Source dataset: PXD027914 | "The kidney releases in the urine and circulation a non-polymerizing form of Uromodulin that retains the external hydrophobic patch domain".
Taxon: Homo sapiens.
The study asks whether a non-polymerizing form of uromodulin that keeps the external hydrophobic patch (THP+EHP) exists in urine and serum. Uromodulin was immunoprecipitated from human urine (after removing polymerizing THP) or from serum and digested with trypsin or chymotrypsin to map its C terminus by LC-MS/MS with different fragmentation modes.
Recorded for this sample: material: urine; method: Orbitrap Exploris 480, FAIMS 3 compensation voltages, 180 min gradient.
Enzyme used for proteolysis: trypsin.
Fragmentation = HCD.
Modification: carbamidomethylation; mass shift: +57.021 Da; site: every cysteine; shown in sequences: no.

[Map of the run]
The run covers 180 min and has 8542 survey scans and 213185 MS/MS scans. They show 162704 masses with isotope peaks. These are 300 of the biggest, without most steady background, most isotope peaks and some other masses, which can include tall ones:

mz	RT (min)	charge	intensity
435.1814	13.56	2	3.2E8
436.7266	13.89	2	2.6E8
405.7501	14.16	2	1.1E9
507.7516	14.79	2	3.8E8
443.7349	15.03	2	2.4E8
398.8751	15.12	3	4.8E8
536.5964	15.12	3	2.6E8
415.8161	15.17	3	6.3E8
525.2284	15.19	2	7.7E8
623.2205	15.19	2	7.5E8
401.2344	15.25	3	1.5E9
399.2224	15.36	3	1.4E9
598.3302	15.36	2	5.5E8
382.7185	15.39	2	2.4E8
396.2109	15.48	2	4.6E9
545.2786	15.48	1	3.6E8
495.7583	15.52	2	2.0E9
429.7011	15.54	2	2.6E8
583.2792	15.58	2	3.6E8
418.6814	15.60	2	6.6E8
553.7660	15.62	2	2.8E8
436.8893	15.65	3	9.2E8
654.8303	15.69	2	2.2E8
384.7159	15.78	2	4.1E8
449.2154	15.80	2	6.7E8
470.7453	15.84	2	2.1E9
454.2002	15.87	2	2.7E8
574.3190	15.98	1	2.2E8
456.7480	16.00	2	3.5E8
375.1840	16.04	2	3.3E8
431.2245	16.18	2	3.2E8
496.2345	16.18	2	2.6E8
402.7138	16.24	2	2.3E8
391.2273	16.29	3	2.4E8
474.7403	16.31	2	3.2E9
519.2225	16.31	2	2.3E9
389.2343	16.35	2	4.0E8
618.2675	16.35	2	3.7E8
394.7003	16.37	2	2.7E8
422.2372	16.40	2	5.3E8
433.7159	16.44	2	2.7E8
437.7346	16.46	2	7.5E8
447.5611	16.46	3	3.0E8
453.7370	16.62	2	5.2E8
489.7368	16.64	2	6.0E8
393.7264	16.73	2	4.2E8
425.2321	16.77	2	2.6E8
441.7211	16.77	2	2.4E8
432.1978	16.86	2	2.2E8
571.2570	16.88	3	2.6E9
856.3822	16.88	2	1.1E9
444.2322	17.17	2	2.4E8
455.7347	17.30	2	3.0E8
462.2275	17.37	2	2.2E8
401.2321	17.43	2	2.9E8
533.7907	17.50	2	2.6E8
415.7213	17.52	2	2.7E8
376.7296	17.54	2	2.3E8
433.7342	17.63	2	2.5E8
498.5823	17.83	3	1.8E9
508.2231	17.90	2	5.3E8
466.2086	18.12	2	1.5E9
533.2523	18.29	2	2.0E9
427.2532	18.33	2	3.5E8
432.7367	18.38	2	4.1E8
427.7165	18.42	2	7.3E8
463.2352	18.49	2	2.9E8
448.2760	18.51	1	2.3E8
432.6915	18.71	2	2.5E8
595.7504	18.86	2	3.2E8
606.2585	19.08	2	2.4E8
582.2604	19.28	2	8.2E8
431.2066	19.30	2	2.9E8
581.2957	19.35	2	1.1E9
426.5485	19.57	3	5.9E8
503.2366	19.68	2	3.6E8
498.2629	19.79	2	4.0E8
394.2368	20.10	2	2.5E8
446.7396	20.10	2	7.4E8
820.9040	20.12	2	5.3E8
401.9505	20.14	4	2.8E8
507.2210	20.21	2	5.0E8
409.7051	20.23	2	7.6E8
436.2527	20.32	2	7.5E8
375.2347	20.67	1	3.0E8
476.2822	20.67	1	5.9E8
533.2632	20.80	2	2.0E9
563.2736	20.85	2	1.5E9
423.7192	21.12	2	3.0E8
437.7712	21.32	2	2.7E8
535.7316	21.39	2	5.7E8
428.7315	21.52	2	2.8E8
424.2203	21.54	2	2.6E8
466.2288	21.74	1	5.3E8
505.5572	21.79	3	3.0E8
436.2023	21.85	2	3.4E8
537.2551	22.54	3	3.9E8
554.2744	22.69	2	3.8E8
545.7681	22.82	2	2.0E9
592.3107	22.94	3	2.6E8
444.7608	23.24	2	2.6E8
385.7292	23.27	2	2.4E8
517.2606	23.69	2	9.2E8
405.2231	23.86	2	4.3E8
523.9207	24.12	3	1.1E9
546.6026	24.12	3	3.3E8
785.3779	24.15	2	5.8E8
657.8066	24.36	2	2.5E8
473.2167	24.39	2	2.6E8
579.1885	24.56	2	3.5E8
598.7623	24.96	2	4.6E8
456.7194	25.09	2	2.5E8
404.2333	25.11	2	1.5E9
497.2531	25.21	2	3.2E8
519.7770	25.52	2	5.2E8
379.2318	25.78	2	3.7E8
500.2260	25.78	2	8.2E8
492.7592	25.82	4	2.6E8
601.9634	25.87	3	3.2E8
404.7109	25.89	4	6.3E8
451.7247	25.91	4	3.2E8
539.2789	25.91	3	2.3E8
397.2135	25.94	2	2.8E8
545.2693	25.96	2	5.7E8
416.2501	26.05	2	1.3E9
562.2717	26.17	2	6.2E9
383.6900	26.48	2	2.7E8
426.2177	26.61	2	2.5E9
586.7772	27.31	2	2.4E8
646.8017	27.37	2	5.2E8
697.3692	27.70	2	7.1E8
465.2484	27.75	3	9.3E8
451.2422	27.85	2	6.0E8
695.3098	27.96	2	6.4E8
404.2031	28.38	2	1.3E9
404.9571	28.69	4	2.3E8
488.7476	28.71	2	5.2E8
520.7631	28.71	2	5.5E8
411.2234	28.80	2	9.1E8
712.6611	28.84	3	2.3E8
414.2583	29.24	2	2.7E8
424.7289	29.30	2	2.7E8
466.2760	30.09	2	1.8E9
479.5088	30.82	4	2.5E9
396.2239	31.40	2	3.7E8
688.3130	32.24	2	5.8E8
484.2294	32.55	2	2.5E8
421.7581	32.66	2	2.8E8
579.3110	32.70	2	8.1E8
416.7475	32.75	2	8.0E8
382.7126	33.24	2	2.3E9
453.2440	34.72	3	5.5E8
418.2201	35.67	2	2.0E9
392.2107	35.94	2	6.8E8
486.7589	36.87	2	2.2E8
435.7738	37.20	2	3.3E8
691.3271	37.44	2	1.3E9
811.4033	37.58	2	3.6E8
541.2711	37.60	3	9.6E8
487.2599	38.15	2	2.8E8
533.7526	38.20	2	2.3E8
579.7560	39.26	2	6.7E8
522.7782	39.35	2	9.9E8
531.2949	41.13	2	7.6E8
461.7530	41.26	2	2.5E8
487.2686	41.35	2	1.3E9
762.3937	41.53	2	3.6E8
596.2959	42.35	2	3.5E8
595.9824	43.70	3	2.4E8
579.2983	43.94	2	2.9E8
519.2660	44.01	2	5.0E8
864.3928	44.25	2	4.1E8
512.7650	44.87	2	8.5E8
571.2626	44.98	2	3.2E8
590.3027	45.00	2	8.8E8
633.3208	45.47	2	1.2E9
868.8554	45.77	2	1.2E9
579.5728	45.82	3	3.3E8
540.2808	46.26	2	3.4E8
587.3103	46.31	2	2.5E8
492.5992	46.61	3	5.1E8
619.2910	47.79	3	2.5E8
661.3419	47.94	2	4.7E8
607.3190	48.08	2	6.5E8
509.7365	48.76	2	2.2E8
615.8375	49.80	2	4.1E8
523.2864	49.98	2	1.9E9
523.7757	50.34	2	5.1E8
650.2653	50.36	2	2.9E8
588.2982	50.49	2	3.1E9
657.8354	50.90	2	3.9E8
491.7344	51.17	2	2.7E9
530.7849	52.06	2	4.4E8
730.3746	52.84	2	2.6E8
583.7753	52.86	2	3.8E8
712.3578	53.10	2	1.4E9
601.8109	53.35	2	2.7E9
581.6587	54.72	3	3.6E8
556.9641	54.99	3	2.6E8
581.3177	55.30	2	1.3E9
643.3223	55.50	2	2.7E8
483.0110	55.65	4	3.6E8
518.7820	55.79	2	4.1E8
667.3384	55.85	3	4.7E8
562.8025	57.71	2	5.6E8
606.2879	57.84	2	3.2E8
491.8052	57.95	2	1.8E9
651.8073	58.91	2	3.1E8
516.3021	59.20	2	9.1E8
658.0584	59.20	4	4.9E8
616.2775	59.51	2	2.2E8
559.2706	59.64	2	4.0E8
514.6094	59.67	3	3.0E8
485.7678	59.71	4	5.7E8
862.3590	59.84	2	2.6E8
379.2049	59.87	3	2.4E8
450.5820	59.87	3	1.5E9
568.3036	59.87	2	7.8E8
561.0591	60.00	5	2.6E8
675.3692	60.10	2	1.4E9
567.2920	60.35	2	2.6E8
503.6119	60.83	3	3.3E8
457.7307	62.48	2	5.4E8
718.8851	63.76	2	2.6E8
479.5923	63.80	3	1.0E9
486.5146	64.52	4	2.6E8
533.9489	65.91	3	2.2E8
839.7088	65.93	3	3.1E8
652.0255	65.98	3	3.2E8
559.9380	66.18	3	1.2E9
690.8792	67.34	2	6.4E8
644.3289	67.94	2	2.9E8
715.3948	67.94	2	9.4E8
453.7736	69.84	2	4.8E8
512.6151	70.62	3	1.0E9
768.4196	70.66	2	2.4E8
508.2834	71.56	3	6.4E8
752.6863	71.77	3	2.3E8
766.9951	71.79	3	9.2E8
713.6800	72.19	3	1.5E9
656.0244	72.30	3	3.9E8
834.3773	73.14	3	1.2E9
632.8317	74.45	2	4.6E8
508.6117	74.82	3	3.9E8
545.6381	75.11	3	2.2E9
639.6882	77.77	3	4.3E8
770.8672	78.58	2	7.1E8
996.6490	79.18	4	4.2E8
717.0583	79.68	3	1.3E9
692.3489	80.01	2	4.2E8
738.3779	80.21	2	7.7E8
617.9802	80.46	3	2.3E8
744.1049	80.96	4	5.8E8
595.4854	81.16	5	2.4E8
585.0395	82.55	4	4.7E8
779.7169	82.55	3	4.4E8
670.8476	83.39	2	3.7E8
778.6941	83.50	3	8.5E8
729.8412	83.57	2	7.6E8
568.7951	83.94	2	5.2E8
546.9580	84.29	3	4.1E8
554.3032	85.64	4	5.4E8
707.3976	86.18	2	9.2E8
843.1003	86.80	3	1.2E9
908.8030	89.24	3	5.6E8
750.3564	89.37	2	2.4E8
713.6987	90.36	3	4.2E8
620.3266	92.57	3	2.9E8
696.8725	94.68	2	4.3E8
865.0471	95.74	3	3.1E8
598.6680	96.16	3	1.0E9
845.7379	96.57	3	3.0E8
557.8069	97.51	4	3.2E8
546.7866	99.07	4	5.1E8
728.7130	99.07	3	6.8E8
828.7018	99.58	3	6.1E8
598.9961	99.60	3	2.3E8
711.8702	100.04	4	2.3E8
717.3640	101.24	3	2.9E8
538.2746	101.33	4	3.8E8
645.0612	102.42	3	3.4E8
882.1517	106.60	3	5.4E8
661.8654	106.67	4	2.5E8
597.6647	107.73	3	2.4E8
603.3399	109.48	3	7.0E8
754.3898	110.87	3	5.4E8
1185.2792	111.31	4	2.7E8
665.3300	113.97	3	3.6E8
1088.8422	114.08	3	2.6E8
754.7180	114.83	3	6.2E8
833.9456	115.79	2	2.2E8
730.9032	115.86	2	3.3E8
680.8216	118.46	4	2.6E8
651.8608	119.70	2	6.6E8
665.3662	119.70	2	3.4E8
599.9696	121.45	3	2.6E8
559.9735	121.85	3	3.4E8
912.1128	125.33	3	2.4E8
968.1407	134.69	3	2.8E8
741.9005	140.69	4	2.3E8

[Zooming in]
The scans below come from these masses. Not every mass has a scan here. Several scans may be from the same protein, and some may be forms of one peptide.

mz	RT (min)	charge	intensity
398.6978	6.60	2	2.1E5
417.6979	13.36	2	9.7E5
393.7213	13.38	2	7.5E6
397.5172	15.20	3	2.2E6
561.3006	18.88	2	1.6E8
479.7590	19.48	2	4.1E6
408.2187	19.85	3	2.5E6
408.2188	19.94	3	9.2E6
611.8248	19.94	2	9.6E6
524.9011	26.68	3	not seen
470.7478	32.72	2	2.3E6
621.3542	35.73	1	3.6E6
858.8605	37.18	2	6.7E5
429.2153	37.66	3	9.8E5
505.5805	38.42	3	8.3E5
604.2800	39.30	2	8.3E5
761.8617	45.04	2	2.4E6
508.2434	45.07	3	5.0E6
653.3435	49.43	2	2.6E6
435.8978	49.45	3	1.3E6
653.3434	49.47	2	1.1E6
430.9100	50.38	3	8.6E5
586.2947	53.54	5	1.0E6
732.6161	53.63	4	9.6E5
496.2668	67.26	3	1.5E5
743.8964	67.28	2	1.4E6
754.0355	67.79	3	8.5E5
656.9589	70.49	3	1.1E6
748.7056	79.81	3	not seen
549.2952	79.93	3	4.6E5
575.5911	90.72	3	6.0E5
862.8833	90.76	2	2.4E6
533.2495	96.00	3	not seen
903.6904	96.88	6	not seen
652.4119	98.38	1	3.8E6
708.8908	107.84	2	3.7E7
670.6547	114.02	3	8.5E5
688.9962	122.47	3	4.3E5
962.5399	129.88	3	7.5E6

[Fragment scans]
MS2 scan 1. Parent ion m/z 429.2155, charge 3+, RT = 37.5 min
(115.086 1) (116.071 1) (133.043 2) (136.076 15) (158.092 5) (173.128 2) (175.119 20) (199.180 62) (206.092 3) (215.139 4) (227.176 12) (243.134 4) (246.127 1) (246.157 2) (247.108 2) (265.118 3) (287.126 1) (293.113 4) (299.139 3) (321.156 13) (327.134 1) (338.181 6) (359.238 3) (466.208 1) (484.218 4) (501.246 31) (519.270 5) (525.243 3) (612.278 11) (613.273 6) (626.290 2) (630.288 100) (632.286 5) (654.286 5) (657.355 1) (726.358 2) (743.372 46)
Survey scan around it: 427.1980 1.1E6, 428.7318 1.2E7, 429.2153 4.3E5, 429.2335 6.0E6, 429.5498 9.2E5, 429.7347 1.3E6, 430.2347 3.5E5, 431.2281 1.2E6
Possible peptides:
#1 (pyro)-QRQEELCLAR	high
Assignments:
- immonium C(cam), 133.043
- y1-NH3, 158.092
- y1, 175.119
- y2, 246.157
- y3, 359.238
- y8-NH3++, 501.246
- y4, 519.270
- b4, 525.243
- a5, 626.290
- b5, 654.286

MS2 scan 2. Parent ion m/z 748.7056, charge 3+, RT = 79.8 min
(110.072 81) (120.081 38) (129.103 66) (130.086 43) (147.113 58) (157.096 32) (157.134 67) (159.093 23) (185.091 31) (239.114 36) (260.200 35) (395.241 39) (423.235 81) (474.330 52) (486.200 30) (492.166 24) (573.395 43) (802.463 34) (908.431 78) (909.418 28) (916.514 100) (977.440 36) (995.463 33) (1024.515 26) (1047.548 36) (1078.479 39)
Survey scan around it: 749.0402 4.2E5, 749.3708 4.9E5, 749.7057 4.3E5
Possible peptides:
#1 AITHPSWN(deam)STTMNNDVTLLK	fairly high
Assignments:
- immonium H, 110.072
- y1-H2O, 129.103
- y1-NH3, 130.086
- y1, 147.113
- internal-PS-CO, 157.096
- a2, 157.134
- immonium W, 159.093
- internal-PS, 185.091
- internal-TH, 239.114
- y2, 260.200
- a4, 395.241
- b4, 423.235
- y4, 474.330
- internal-PSWN(deam), 486.200
- y5, 573.395
- y7, 802.463
- b8, 908.431
- y8, 916.514
- b9-H2O, 977.440
- b9, 995.463
- y9, 1047.548
- b10-H2O, 1078.479

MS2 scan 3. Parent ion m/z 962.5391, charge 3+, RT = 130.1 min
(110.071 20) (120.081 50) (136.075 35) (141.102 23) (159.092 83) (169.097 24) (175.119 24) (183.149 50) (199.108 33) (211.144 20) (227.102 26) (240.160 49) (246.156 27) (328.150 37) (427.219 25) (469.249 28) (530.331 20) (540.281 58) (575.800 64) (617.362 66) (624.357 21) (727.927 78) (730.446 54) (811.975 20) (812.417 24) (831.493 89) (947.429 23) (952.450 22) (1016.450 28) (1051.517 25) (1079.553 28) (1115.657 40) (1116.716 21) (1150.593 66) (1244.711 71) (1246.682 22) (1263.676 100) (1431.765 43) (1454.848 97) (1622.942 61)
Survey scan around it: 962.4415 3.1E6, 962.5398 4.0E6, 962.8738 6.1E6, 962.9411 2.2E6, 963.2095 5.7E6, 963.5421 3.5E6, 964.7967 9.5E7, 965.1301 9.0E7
Possible peptides: unknown

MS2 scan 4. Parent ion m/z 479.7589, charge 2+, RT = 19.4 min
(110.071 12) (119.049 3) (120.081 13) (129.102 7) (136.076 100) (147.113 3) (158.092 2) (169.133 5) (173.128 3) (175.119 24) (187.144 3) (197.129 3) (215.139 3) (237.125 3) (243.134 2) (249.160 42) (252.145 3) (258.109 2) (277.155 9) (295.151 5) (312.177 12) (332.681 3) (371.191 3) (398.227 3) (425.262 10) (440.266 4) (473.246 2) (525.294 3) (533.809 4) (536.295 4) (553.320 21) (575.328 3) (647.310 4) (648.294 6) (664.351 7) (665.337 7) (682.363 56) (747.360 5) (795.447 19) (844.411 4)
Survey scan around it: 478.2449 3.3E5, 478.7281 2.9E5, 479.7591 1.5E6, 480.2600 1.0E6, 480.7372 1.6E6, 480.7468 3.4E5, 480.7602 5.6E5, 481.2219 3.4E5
Possible peptides:
#1 YLEHQLR	medium
Assignments:
- immonium H, 110.071
- immonium Y, 136.076
- y1-NH3, 158.092
- y1, 175.119
- internal-LE-CO, 215.139
- internal-LE, 243.134
- a2, 249.160
- b2, 277.155
- y5-H2O++, 332.681
- y6++, 398.227
- y4-NH3, 536.295
- y4, 553.320
- y5-H2O, 664.351
- y5-NH3, 665.337
- y5, 682.363
- y6, 795.447

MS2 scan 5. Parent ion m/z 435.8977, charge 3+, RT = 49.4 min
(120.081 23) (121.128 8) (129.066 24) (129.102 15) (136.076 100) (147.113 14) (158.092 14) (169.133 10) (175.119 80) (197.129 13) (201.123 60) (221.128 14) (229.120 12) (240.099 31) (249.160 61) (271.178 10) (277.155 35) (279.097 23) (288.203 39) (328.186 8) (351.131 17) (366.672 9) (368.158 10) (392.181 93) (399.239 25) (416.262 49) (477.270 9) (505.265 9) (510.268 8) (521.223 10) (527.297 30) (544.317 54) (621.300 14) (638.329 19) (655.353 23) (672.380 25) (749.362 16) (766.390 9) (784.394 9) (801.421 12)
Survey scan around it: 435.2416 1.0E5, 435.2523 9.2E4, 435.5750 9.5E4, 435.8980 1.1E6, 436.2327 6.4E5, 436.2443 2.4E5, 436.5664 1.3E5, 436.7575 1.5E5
Possible peptides:
#1 LYDIEQQQIR	high
Assignments:
- immonium Y, 136.076
- y1-NH3, 158.092
- y1, 175.119
- internal-DI-CO, 201.123
- internal-DI, 229.120
- a2, 249.160
- y2-NH3, 271.178
- b2, 277.155
- internal-YD, 279.097
- y2, 288.203
- b3, 392.181
- y3-NH3, 399.239
- y3, 416.262
- a4, 477.270
- b4, 505.265
- internal-YDIE, 521.223
- y4-NH3, 527.297
- y4, 544.317
- y5-NH3, 655.353
- y5, 672.380
- y6-NH3, 784.394
- y6, 801.421

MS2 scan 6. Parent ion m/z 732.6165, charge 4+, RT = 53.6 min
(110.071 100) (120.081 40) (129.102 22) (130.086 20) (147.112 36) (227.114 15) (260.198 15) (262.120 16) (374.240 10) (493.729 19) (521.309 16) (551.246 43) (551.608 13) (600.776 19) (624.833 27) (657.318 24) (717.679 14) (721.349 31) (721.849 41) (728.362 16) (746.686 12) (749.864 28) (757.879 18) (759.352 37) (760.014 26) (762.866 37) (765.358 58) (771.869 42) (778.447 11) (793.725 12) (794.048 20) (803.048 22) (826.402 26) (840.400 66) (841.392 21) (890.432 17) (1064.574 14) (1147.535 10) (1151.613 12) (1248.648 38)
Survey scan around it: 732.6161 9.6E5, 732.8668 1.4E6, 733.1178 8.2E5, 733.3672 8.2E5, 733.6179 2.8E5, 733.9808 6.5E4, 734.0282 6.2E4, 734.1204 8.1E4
Possible peptides:
#1 SRPVRDCDDVLQTHPSGTQSGIFNIK	high
Assignments:
- immonium H, 110.071
- immonium F, 120.081
- y1-H2O, 129.102
- y1-NH3, 130.086
- y1, 147.112
- b2-NH3, 227.114
- y2, 260.198
- internal-FN, 262.120
- y3, 374.240
- b8++, 493.729
- y4, 521.309
- b9++, 551.246
- b10++, 600.776
- y12++, 624.833
- b11++, 657.318
- b12++, 721.349
- b12++ 13C, 721.849
- prec-NH3++++, 728.362
- b13-H2O++, 762.866
- b21+++, 765.358
- b13++, 771.869
- y7, 778.447
- b22+++, 803.048
- b14++, 840.400
- y10, 1064.574
- b21++, 1147.535
- y11, 1151.613
- y12, 1248.648

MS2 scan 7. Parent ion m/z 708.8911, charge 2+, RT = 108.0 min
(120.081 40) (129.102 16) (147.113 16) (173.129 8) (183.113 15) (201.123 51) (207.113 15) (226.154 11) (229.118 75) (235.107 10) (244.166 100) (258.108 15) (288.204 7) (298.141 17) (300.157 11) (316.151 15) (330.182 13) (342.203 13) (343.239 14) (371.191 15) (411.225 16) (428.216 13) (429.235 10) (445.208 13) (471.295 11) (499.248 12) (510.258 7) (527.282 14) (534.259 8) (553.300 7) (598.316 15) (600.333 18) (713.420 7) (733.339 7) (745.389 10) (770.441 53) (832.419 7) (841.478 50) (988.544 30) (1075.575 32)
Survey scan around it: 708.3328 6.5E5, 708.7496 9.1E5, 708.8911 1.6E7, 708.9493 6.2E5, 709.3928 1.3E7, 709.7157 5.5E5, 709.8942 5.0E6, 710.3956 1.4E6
Possible peptides: none found

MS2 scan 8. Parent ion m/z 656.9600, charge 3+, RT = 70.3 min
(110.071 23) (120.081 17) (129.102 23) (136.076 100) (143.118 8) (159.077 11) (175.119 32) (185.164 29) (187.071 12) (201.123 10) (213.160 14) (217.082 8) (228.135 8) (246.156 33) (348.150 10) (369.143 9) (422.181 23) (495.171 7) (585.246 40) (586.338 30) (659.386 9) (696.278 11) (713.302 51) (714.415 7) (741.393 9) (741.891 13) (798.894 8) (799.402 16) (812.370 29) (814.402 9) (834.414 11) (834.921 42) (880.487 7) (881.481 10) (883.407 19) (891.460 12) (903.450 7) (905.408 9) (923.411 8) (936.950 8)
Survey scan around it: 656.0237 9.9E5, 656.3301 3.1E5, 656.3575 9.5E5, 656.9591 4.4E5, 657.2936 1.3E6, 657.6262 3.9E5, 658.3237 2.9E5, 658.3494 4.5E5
Possible peptides:
#1 IVDTDYDTYAVQYSCR	high
Assignments:
- immonium Y, 136.076
- y1, 175.119
- a2, 185.164
- b2, 213.160
- internal-DT, 217.082
- internal-VQ, 228.135
- y5-H2O++, 348.150
- y3, 422.181
- internal-DTDY, 495.171
- y4, 585.246
- y5-NH3, 696.278
- y5, 713.302
- y6, 812.370
- y7, 883.407

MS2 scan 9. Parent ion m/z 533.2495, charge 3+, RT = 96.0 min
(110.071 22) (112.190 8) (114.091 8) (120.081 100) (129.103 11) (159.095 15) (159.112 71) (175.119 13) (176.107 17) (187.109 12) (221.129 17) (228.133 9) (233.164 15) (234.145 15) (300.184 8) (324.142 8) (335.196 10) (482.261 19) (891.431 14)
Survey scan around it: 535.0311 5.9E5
Possible peptides: not identified

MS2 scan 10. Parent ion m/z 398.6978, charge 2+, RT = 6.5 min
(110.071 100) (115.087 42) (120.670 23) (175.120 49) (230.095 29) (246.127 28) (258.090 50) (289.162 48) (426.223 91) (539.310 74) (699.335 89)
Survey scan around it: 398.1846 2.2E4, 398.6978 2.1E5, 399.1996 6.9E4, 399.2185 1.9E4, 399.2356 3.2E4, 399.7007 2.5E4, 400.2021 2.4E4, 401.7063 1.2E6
Possible peptides:
#1 PCLHGGR	high
Assignments:
- immonium H, 110.071
- y1, 175.120
- a2, 230.095
- b2, 258.090
- y3, 289.162
- y4, 426.223
- y5, 539.310
- y6, 699.335

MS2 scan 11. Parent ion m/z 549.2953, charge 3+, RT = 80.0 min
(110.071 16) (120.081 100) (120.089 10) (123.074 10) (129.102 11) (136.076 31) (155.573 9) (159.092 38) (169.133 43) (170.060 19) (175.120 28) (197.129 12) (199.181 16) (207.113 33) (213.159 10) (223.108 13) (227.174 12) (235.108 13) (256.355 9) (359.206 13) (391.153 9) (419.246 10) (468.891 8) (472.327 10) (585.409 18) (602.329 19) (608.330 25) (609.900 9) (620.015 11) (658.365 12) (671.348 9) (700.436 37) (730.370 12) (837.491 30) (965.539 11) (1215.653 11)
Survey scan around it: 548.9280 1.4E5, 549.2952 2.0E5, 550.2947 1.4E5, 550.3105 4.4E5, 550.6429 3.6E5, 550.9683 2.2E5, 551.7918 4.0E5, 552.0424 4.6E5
Possible peptides:
#1 FSPVSYQHDLALLR	high
Assignments:
- immonium H, 110.071
- immonium F, 120.081
- immonium Y, 136.076
- internal-PV-CO, 169.133
- y1, 175.120
- internal-PV, 197.129
- internal-LL-CO, 199.181
- a2, 207.113
- internal-LL, 227.174
- b2, 235.108
- y7++, 419.246
- y4, 472.327
- y5, 585.409
- y10++, 608.330
- y6, 700.436
- y7, 837.491
- y10, 1215.653

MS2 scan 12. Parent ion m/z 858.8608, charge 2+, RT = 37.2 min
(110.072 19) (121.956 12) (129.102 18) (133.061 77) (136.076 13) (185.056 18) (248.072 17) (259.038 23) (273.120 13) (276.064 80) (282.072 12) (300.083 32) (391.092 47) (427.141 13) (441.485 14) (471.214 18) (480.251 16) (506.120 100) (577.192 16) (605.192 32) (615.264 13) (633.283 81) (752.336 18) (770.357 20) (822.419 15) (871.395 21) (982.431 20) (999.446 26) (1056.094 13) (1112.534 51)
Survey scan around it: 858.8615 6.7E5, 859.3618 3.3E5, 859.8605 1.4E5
Possible peptides:
#1 DCDDVLQTHPSGTQSG	high
Assignments:
- immonium H, 110.072
- a2, 248.072
- y3-H2O, 273.120
- b2, 276.064
- b3, 391.092
- b4, 506.120
- a5, 577.192
- b5, 605.192
- y7-H2O, 615.264
- y7, 633.283
- y8-H2O, 752.336
- y9, 871.395
- y10-NH3, 982.431
- y10, 999.446
- y11, 1112.534

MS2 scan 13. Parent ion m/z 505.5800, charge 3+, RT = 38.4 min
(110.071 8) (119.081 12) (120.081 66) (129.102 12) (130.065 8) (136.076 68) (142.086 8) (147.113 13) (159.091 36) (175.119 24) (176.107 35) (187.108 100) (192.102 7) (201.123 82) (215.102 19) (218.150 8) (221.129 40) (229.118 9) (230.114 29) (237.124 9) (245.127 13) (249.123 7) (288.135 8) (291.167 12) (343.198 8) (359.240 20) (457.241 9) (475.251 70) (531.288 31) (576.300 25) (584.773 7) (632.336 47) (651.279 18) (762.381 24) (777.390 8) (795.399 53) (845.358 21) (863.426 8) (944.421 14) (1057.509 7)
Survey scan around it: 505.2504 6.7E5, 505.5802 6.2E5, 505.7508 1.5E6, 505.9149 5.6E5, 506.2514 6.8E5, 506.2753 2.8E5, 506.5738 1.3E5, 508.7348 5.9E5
Possible peptides:
#1 N(deam)ITQIVGHSGCEAK	fairly high
Assignments:
- immonium H, 110.071
- y1-H2O, 129.102
- y1, 147.113
- a2, 201.123
- y2, 218.150
- b2, 229.118
- b11++, 584.773
- y6, 651.279
- y8, 845.358
- y9, 944.421
- y10, 1057.509

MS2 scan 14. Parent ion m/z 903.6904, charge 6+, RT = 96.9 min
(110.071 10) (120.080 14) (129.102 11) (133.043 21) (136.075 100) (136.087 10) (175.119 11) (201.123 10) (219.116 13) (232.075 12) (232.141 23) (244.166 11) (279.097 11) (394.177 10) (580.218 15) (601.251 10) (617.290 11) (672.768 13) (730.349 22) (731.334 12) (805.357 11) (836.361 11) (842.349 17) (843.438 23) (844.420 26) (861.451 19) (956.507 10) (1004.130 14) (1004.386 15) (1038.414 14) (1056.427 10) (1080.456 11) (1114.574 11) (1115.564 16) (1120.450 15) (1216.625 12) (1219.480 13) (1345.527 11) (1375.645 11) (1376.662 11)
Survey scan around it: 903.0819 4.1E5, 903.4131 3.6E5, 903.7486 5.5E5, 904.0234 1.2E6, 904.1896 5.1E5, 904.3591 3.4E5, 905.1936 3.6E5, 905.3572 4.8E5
Possible peptides: unidentified

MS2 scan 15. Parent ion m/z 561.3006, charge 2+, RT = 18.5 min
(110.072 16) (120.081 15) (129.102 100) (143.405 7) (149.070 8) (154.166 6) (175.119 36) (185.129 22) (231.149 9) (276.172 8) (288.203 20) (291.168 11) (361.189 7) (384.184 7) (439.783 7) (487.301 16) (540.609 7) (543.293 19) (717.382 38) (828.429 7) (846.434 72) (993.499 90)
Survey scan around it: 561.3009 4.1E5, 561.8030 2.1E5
Possible peptides:
#1 KFETEQALR	high
Assignments:
- immonium F, 120.081
- y1, 175.119
- internal-AL, 185.129
- b2, 276.172
- y2, 288.203
- y4, 487.301
- y6, 717.382
- y7-H2O, 828.429
- y7, 846.434
- y8, 993.499

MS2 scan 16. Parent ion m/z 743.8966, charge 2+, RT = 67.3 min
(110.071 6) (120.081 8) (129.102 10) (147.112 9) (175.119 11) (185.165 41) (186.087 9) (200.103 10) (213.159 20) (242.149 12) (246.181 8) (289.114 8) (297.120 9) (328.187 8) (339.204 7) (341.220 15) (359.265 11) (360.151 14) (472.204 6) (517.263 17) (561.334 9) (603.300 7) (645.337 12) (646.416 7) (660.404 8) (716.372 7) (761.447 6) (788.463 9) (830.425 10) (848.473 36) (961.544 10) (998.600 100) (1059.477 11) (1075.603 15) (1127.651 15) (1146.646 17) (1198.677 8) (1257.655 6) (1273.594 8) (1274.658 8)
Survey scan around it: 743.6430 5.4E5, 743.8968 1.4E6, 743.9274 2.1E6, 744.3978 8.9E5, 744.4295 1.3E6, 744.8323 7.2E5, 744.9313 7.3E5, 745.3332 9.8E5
Possible peptides:
#1 SSNAEPLQVLSVSR	high
Assignments:
- y1, 175.119
- b3, 289.114
- internal-PLQ, 339.204
- b4, 360.151
- y5, 561.334
- y6, 660.404
- y7, 788.463
- y9, 998.600
- y10, 1127.651
- y11, 1198.677
Further peaks fit a co-eluting peptide: VLQANISDTSVIVK (2+), giving y1 147.112, b2 213.159, y2 246.181, b3 341.220, y3 359.265, y6 646.416, y8 848.473, y10 1075.603

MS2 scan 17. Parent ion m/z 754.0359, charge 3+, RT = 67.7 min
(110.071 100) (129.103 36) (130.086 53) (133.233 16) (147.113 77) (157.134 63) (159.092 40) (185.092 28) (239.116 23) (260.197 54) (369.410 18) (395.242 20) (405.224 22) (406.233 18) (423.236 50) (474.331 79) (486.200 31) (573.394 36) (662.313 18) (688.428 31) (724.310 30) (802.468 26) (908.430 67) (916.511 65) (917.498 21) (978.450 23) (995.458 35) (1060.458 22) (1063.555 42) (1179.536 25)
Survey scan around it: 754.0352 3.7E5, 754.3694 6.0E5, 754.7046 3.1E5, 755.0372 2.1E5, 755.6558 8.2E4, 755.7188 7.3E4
Compared with scan 2, this peptide measures about 15.99 Da heavier. Recurring here: that scan's b8, b9, y1, y2, y4, y5, y7 and y8. Moved by the same mass: that scan's y9 to 1063.555.
Possible peptides:
#1 AITHPSWN(deam)STTM(ox)NNDVTLLK	fairly high
Assignments:
- immonium H, 110.071
- y1-H2O, 129.103
- y1-NH3, 130.086
- y1, 147.113
- a2, 157.134
- immonium W, 159.092
- internal-PS, 185.092
- internal-TH, 239.116
- y2, 260.197
- a4, 395.242
- b4-H2O, 405.224
- b4, 423.236
- y4, 474.331
- internal-PSWN(deam), 486.200
- y5, 573.394
- y6, 688.428
- y7, 802.468
- b8, 908.430
- y8, 916.511
- b9, 995.458
- y9, 1063.555
- b11-H2O, 1179.536

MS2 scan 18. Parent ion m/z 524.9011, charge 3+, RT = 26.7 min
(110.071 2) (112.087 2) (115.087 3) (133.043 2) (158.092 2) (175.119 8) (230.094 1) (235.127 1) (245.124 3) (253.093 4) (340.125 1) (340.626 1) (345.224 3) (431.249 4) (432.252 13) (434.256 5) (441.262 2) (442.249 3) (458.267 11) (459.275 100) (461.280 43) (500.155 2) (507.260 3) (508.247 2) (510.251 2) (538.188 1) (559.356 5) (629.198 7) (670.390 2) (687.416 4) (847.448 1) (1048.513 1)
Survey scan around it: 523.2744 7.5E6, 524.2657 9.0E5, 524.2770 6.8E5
Possible peptides:
#1 N(deam)HSCEPCQTLAVR	high
Assignments:
- immonium H, 110.071
- immonium R-NH3, 112.087
- immonium C(cam), 133.043
- y1-NH3, 158.092
- y1, 175.119
- b2, 253.093
- b3, 340.125
- y3, 345.224
- b4, 500.155
- y5, 559.356
- b5, 629.198
- y6-NH3, 670.390
- y6, 687.416
- y7, 847.448

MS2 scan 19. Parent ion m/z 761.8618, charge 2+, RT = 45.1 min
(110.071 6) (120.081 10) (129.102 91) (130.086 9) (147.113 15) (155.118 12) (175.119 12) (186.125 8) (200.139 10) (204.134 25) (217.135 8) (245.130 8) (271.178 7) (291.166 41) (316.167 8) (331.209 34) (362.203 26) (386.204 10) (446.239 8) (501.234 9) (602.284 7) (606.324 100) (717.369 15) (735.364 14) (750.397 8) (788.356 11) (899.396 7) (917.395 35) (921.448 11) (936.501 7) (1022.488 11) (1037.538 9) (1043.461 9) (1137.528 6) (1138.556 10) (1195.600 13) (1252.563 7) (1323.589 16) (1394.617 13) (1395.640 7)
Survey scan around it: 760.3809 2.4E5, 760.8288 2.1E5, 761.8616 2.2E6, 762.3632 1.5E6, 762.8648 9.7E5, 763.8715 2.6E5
Possible peptides:
#1 KAADDTWEPFASGK	high
Assignments:
- immonium F, 120.081
- y1-H2O, 129.102
- y1-NH3, 130.086
- y1, 147.113
- y2-H2O, 186.125
- b2, 200.139
- y2, 204.134
- internal-PF-CO, 217.135
- internal-PF, 245.130
- b3, 271.178
- y3, 291.166
- internal-PFA, 316.167
- y4, 362.203
- b4, 386.204
- b5, 501.234
- b6, 602.284
- y6, 606.324
- y7-H2O, 717.369
- y7, 735.364
- b7, 788.356
- b8-H2O, 899.396
- b8, 917.395
- y8, 921.448
- y9, 1022.488
- y10, 1137.528
- y11, 1252.563
- y12, 1323.589
- y13, 1394.617

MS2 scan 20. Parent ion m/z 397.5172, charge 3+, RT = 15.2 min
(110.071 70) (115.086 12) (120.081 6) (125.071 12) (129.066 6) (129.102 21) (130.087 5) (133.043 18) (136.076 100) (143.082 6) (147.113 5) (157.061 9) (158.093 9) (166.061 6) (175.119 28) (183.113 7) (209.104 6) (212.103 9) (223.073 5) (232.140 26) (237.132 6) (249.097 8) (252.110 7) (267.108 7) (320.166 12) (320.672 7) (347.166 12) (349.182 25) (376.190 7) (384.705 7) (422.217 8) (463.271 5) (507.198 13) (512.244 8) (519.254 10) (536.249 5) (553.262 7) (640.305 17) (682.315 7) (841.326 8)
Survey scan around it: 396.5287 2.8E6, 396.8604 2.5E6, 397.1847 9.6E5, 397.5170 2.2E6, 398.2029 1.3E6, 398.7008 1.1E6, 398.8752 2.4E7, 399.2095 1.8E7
Possible peptides:
#1 IVHNGYCDGR	high
Assignments:
- immonium H, 110.071
- immonium C(cam), 133.043
- immonium Y, 136.076
- y1-NH3, 158.093
- y1, 175.119
- y2, 232.140
- internal-HN, 252.110
- y3, 347.166
- y4, 507.198
- y7, 841.326

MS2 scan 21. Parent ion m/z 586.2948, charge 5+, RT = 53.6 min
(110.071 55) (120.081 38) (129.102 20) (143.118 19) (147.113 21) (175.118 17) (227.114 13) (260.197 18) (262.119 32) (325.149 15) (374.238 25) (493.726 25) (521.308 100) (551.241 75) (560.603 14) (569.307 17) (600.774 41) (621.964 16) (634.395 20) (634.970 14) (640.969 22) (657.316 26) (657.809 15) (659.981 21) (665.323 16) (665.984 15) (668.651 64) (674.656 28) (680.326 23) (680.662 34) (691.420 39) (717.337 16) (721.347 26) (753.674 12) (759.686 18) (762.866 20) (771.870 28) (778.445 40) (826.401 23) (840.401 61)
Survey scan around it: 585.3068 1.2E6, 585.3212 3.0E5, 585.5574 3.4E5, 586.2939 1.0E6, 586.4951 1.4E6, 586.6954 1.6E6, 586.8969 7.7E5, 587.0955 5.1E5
Same neutral mass as scan 6, at another charge and at about the same time. The peaks in common include scan 6's b12++, b13++, b14++, y1, y2, y3, y4 and y7.
Possible peptides:
#1 SRPVRDCDDVLQTHPSGTQSGIFNIK	high
Assignments:
- immonium H, 110.071
- immonium F, 120.081
- y1-H2O, 129.102
- y1, 147.113
- b2-NH3, 227.114
- y2, 260.197
- internal-FN, 262.119
- y3, 374.238
- b8++, 493.726
- y4, 521.308
- b9++, 551.241
- b14+++, 560.603
- b10++, 600.774
- b16+++, 621.964
- y5, 634.395
- b17+++, 640.969
- b11++, 657.316
- b18+++, 674.656
- y6, 691.420
- b19+++, 717.337
- b12++, 721.347
- b13-H2O++, 762.866
- b13++, 771.870
- y7, 778.445
- b14++, 840.401

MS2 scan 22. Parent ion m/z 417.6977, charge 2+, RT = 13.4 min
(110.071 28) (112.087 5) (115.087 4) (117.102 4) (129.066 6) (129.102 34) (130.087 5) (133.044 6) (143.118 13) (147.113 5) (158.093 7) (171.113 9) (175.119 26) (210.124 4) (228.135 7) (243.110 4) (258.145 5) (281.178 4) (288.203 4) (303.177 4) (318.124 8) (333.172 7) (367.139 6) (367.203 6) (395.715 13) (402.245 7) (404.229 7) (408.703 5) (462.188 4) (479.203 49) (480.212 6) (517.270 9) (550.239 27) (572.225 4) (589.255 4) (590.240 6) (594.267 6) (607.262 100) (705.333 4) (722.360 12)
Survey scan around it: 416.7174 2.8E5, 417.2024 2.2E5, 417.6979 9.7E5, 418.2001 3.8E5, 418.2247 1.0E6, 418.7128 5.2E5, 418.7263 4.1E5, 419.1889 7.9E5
Possible peptides:
#1 GGLGAGSCR	high
Assignments:
- immonium R-NH3, 112.087
- internal-GA, 129.066
- immonium C(cam), 133.044
- internal-GL-CO, 143.118
- y1-NH3, 158.093
- internal-GL, 171.113
- y1, 175.119
- b3-H2O, 210.124
- b3, 228.135
- y2-NH3, 318.124
- y4, 479.203
- y5, 550.239
- y6-H2O, 589.255
- y6-NH3, 590.240
- y6, 607.262

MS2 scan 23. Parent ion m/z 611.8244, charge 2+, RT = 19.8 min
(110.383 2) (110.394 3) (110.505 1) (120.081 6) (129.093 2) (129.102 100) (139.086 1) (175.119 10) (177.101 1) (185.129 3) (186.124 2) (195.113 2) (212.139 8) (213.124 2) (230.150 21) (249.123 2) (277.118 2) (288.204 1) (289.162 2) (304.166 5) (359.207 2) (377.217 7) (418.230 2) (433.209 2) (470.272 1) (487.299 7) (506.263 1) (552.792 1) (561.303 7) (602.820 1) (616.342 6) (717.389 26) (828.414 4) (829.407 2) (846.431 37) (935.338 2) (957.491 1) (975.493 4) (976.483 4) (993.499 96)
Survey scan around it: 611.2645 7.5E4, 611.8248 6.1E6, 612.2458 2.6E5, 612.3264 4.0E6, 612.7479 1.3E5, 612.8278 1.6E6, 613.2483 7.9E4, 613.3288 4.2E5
Relative to scan 15, this peptide measures about 101.05 Da heavier. Recurring here: that scan's y1, y2, y4, y6, y7 and y8. Shifted by that mass: scan 15's b2 to 377.217 (b3 here).
Possible peptides:
#1 TKFETEQALR	high
Assignments:
- immonium F, 120.081
- y1, 175.119
- internal-AL, 185.129
- b2-H2O, 212.139
- b2-NH3, 213.124
- b2, 230.150
- internal-FE-CO, 249.123
- internal-FE, 277.118
- y2, 288.204
- b3-H2O, 359.207
- b3, 377.217
- y4-NH3, 470.272
- y4, 487.299
- b4, 506.263
- y9-NH3++, 552.792
- y9++, 561.303
- prec-H2O++, 602.820
- y5, 616.342
- y6, 717.389
- y7-H2O, 828.414
- y7-NH3, 829.407
- y7, 846.431
- y8-H2O, 975.493
- y8, 993.499

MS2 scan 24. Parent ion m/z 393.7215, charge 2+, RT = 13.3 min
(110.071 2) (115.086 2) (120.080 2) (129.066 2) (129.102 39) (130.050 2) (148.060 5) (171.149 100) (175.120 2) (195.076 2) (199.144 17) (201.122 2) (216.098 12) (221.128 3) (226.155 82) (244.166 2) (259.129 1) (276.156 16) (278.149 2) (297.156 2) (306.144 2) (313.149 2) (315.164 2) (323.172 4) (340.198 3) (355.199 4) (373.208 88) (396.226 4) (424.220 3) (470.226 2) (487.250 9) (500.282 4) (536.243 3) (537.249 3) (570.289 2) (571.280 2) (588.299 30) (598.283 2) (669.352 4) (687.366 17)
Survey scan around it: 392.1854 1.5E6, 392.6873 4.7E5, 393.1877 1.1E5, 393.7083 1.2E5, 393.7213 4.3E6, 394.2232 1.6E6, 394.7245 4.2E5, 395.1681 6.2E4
Possible peptides:
#1 VVTNPKE	high
Assignments:
- y1-H2O, 130.050
- y1, 148.060
- a2, 171.149
- b2, 199.144
- internal-VT, 201.122
- internal-TN, 216.098
- internal-PK, 226.155
- y2-NH3, 259.129
- y2, 276.156
- internal-VTN-H2O, 297.156
- internal-TNP, 313.149
- internal-VTN, 315.164
- internal-NPK, 340.198
- y3-H2O, 355.199
- y3, 373.208
- b4-H2O, 396.226
- y4-NH3, 470.226
- y4, 487.250
- y5-H2O, 570.289
- y5, 588.299
- y6-H2O, 669.352
- y6, 687.366

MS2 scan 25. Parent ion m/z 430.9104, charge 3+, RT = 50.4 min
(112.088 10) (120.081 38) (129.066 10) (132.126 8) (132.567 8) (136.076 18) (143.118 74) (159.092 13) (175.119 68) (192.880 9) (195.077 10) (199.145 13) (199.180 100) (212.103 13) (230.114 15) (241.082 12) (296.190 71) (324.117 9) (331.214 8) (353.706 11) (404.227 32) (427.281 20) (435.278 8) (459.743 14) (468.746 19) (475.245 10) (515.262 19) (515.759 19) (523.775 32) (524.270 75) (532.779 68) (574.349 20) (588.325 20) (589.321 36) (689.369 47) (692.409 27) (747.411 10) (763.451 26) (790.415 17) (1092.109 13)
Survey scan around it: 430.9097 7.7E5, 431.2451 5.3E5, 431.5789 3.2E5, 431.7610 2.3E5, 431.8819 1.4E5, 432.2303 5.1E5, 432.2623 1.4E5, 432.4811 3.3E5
Possible peptides:
#1 LIQETDFLRR	high
Assignments:
- immonium R-NH3, 112.088
- immonium F, 120.081
- y1, 175.119
- a2, 199.180
- y4++, 296.190
- y2, 331.214
- y5++, 353.706
- y6++, 404.227
- y3-NH3, 427.281
- y7-H2O++, 459.743
- y7++, 468.746
- y8-H2O++, 523.775
- y8-NH3++, 524.270
- y8++, 532.779
- y4-NH3, 574.349
- y9++, 589.321
- y5-NH3, 689.369
- y6-NH3, 790.415

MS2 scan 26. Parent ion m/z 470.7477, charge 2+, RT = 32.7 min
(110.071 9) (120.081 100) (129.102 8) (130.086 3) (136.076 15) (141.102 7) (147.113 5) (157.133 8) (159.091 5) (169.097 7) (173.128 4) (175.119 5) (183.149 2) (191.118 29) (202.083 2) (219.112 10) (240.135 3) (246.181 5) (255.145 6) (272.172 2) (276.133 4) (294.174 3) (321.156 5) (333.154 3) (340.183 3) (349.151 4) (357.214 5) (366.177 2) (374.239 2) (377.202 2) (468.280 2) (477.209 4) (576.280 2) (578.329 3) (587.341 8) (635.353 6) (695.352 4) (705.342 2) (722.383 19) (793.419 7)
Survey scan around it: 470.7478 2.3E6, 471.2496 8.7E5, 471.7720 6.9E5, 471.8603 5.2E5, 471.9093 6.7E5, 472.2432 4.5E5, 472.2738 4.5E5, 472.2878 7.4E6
Possible peptides:
#1 FASGGFQVK	high
Assignments:
- immonium F, 120.081
- y1-H2O, 129.102
- y1-NH3, 130.086
- y1, 147.113
- a2, 191.118
- internal-SGG, 202.083
- b2, 219.112
- y2, 246.181
- internal-FQ, 276.133
- internal-GFQ, 333.154
- internal-SGGF, 349.151
- y3-NH3, 357.214
- y3, 374.239
- y5, 578.329
- y6, 635.353
- y7, 722.383
- y8, 793.419

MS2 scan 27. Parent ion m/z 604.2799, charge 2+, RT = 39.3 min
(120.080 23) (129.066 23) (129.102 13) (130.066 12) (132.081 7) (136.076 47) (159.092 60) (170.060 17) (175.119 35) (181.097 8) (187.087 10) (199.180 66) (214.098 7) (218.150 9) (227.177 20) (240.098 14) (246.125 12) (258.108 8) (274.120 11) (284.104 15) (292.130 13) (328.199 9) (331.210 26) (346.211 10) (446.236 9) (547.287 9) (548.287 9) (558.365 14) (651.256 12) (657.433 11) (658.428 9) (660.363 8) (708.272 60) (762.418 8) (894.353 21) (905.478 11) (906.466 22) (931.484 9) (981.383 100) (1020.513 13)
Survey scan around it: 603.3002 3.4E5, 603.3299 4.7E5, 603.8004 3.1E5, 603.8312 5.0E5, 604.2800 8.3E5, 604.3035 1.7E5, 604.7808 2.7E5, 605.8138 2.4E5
Possible peptides:
#1 IISWGSGCGDR	high
Assignments:
- immonium W, 159.092
- y1, 175.119
- a2, 199.180
- b2, 227.177
- internal-SW-CO, 246.125
- internal-SW, 274.120
- y6, 651.256
- y7, 708.272
- y8, 894.353
- y9, 981.383

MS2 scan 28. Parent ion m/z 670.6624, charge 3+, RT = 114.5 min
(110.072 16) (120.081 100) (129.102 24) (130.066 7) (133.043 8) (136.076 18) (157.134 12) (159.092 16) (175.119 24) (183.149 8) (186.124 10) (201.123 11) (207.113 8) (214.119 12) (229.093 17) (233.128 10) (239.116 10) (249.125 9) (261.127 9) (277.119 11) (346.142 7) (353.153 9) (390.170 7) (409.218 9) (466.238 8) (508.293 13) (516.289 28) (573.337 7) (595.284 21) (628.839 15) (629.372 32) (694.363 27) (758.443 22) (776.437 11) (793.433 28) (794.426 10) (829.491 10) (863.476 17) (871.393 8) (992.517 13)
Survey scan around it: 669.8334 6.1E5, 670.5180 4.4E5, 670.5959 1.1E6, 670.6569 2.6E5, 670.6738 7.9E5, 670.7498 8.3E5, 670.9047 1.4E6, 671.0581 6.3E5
Possible peptides:
#1 NNSPYEIENGVVWVSFR	fairly high
Assignments:
- immonium F, 120.081
- immonium Y, 136.076
- immonium W, 159.092
- y1, 175.119
- b2, 229.093
- y3, 409.218
- y4, 508.293
- y5, 694.363
- y6, 793.433

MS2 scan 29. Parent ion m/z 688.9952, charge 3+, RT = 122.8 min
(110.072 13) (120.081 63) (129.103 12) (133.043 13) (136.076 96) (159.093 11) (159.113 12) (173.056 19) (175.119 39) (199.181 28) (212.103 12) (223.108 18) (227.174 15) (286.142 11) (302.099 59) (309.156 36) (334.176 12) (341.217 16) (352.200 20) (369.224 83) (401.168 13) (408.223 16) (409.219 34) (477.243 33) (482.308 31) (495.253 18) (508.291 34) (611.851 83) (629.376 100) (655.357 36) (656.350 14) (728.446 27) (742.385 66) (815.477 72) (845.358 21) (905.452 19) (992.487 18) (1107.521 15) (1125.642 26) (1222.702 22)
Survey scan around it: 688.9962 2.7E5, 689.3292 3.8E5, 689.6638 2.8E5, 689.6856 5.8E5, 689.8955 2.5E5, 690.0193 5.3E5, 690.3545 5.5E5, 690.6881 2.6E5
Possible peptides:
#1 LLNLDGTCADSYSFVFSR	high
Assignments:
- immonium F, 120.081
- immonium C(cam), 133.043
- immonium Y, 136.076
- y1, 175.119
- a2, 199.181
- b2, 227.174
- internal-LDG, 286.142
- internal-SFV, 334.176
- b3, 341.217
- y3, 409.219
- y4, 508.291
- y5, 655.357
- y6, 742.385
- y7, 905.452
- y8, 992.487
- y9, 1107.521

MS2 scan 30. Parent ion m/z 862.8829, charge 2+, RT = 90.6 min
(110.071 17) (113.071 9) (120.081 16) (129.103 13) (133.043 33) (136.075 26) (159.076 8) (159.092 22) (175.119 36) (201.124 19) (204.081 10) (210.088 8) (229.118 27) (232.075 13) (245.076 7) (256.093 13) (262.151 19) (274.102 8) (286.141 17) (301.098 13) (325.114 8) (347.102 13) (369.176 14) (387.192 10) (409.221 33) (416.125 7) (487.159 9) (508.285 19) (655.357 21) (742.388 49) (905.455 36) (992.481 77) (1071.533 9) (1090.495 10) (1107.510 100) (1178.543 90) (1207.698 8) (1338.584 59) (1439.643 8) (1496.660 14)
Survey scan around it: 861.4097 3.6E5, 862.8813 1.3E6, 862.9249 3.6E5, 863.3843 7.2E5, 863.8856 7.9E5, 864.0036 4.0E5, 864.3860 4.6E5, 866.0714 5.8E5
Against scan 29, the neutral mass is about 340.21 Da lighter. Shared peaks include scan 29's y1, y3, y4, y5, y6, y7, y8 and y9.
Possible peptides:
#1 LDGTCADSYSFVFSR	high
Assignments:
- immonium F, 120.081
- immonium C(cam), 133.043
- immonium Y, 136.075
- internal-GT, 159.076
- y1, 175.119
- a2, 201.124
- internal-CA-CO, 204.081
- b2, 229.118
- internal-CA, 232.075
- internal-DGT-H2O, 256.093
- y2, 262.151
- internal-DGT, 274.102
- b3, 286.141
- internal-CAD, 347.102
- b4-H2O, 369.176
- b4, 387.192
- y3, 409.221
- y4, 508.285
- y5, 655.357
- y6, 742.388
- y7, 905.455
- y8, 992.481
- y9-NH3, 1090.495
- y9, 1107.510
- y10, 1178.543
- y11, 1338.584
- y12, 1439.643
- y13, 1496.660

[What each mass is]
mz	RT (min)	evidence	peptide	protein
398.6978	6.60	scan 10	PCLHGGR	F12
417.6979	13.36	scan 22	GGLGAGSCR	KRT17 (or a close relative), a contaminant
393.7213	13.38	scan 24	VVTNPKE	TTR
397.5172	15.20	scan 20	IVHNGYCDGR	RBP4
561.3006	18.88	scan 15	KFETEQALR	KRT17 (or a close relative), a contaminant
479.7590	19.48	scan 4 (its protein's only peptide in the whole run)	YLEHQLR (uncertain)	CLCF1, if the peptide is right (rests on one peptide)
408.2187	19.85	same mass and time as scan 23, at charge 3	TKFETEQALR	KRT17 (or a close relative), a contaminant
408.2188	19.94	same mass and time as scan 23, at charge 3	TKFETEQALR	KRT17 (or a close relative), a contaminant
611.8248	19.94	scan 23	TKFETEQALR	KRT17 (or a close relative), a contaminant
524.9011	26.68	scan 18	N(deam)HSCEPCQTLAVR	F12
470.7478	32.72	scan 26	FASGGFQVK	CRYL1
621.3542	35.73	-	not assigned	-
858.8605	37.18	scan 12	DCDDVLQTHPSGTQSG	FGA
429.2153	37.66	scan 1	(pyro)-QRQEELCLAR	RBP4
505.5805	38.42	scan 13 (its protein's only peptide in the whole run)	N(deam)ITQIVGHSGCEAK	NBL1 (rests on one peptide)
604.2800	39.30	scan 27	IISWGSGCGDR	F12
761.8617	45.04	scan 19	KAADDTWEPFASGK	TTR
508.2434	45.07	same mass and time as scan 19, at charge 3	KAADDTWEPFASGK	TTR
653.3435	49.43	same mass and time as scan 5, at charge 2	LYDIEQQQIR	CRYL1
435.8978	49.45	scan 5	LYDIEQQQIR	CRYL1
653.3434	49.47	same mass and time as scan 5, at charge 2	LYDIEQQQIR	CRYL1
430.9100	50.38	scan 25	LIQETDFLRR	-
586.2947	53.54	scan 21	SRPVRDCDDVLQTHPSGTQSGIFNIK	FGA
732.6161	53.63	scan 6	SRPVRDCDDVLQTHPSGTQSGIFNIK	FGA
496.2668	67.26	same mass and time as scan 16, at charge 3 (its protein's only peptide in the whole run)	SSNAEPLQVLSVSR	CTRL (rests on one peptide)
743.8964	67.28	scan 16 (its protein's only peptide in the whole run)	SSNAEPLQVLSVSR	CTRL (rests on one peptide)
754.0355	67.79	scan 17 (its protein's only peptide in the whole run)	AITHPSWN(deam)STTM(ox)NNDVTLLK	CTRL (rests on one peptide)
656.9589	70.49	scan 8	IVDTDYDTYAVQYSCR	RBP4
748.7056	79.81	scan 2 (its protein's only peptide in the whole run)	AITHPSWN(deam)STTMNNDVTLLK	CTRL (rests on one peptide)
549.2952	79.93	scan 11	FSPVSYQHDLALLR	F12
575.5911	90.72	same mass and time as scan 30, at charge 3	LDGTCADSYSFVFSR	RBP4
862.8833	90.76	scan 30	LDGTCADSYSFVFSR	RBP4
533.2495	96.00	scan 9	not assigned	-
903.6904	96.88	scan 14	not assigned	-
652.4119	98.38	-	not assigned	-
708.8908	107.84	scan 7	not assigned	-
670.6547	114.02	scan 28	NNSPYEIENGVVWVSFR	FGA
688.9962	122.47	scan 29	LLNLDGTCADSYSFVFSR	RBP4
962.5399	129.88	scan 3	not assigned	-

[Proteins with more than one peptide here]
- Scans 1, 8, 20, 29 and 30: 5 peptides of Retinol-binding protein 4 (RBP4, P02753). These scans cover residues 124-157, 172-181 and 186-195 of its 201 residues.
- Scans 2, 16 and 17: 2 peptides of Chymotrypsin-like protease CTRL-1 (CTRL, P40313). These scans cover residues 93-126 of its 264 residues.
- Scans 5 and 26: 2 peptides of Lambda-crystallin homolog (CRYL1, Q9Y2S2). These scans cover residues 25-43 of its 319 residues.
- Scans 6, 12, 21 and 28: 3 peptides of Fibrinogen alpha chain (FGA, P02671). These scans cover residues 626-651 and 831-847 of its 866 residues.
- Scans 10, 11, 18 and 27: 4 peptides of Coagulation factor XII (F12, P00748). These scans cover residues 182-188, 433-445, 453-466 and 583-593 of its 615 residues.
- Scans 15, 22 and 23: 3 peptides of Keratin, type I cytoskeletal 17 (KRT17, Q04695), a common contaminant. These scans cover residues 33-41 and 171-180 of its 432 residues. 2 of the peptides could also come from a close relative.
- Scans 19 and 24: 2 peptides of Transthyretin (TTR, P02766). These scans cover residues 55-68 and 141-147 of its 147 residues.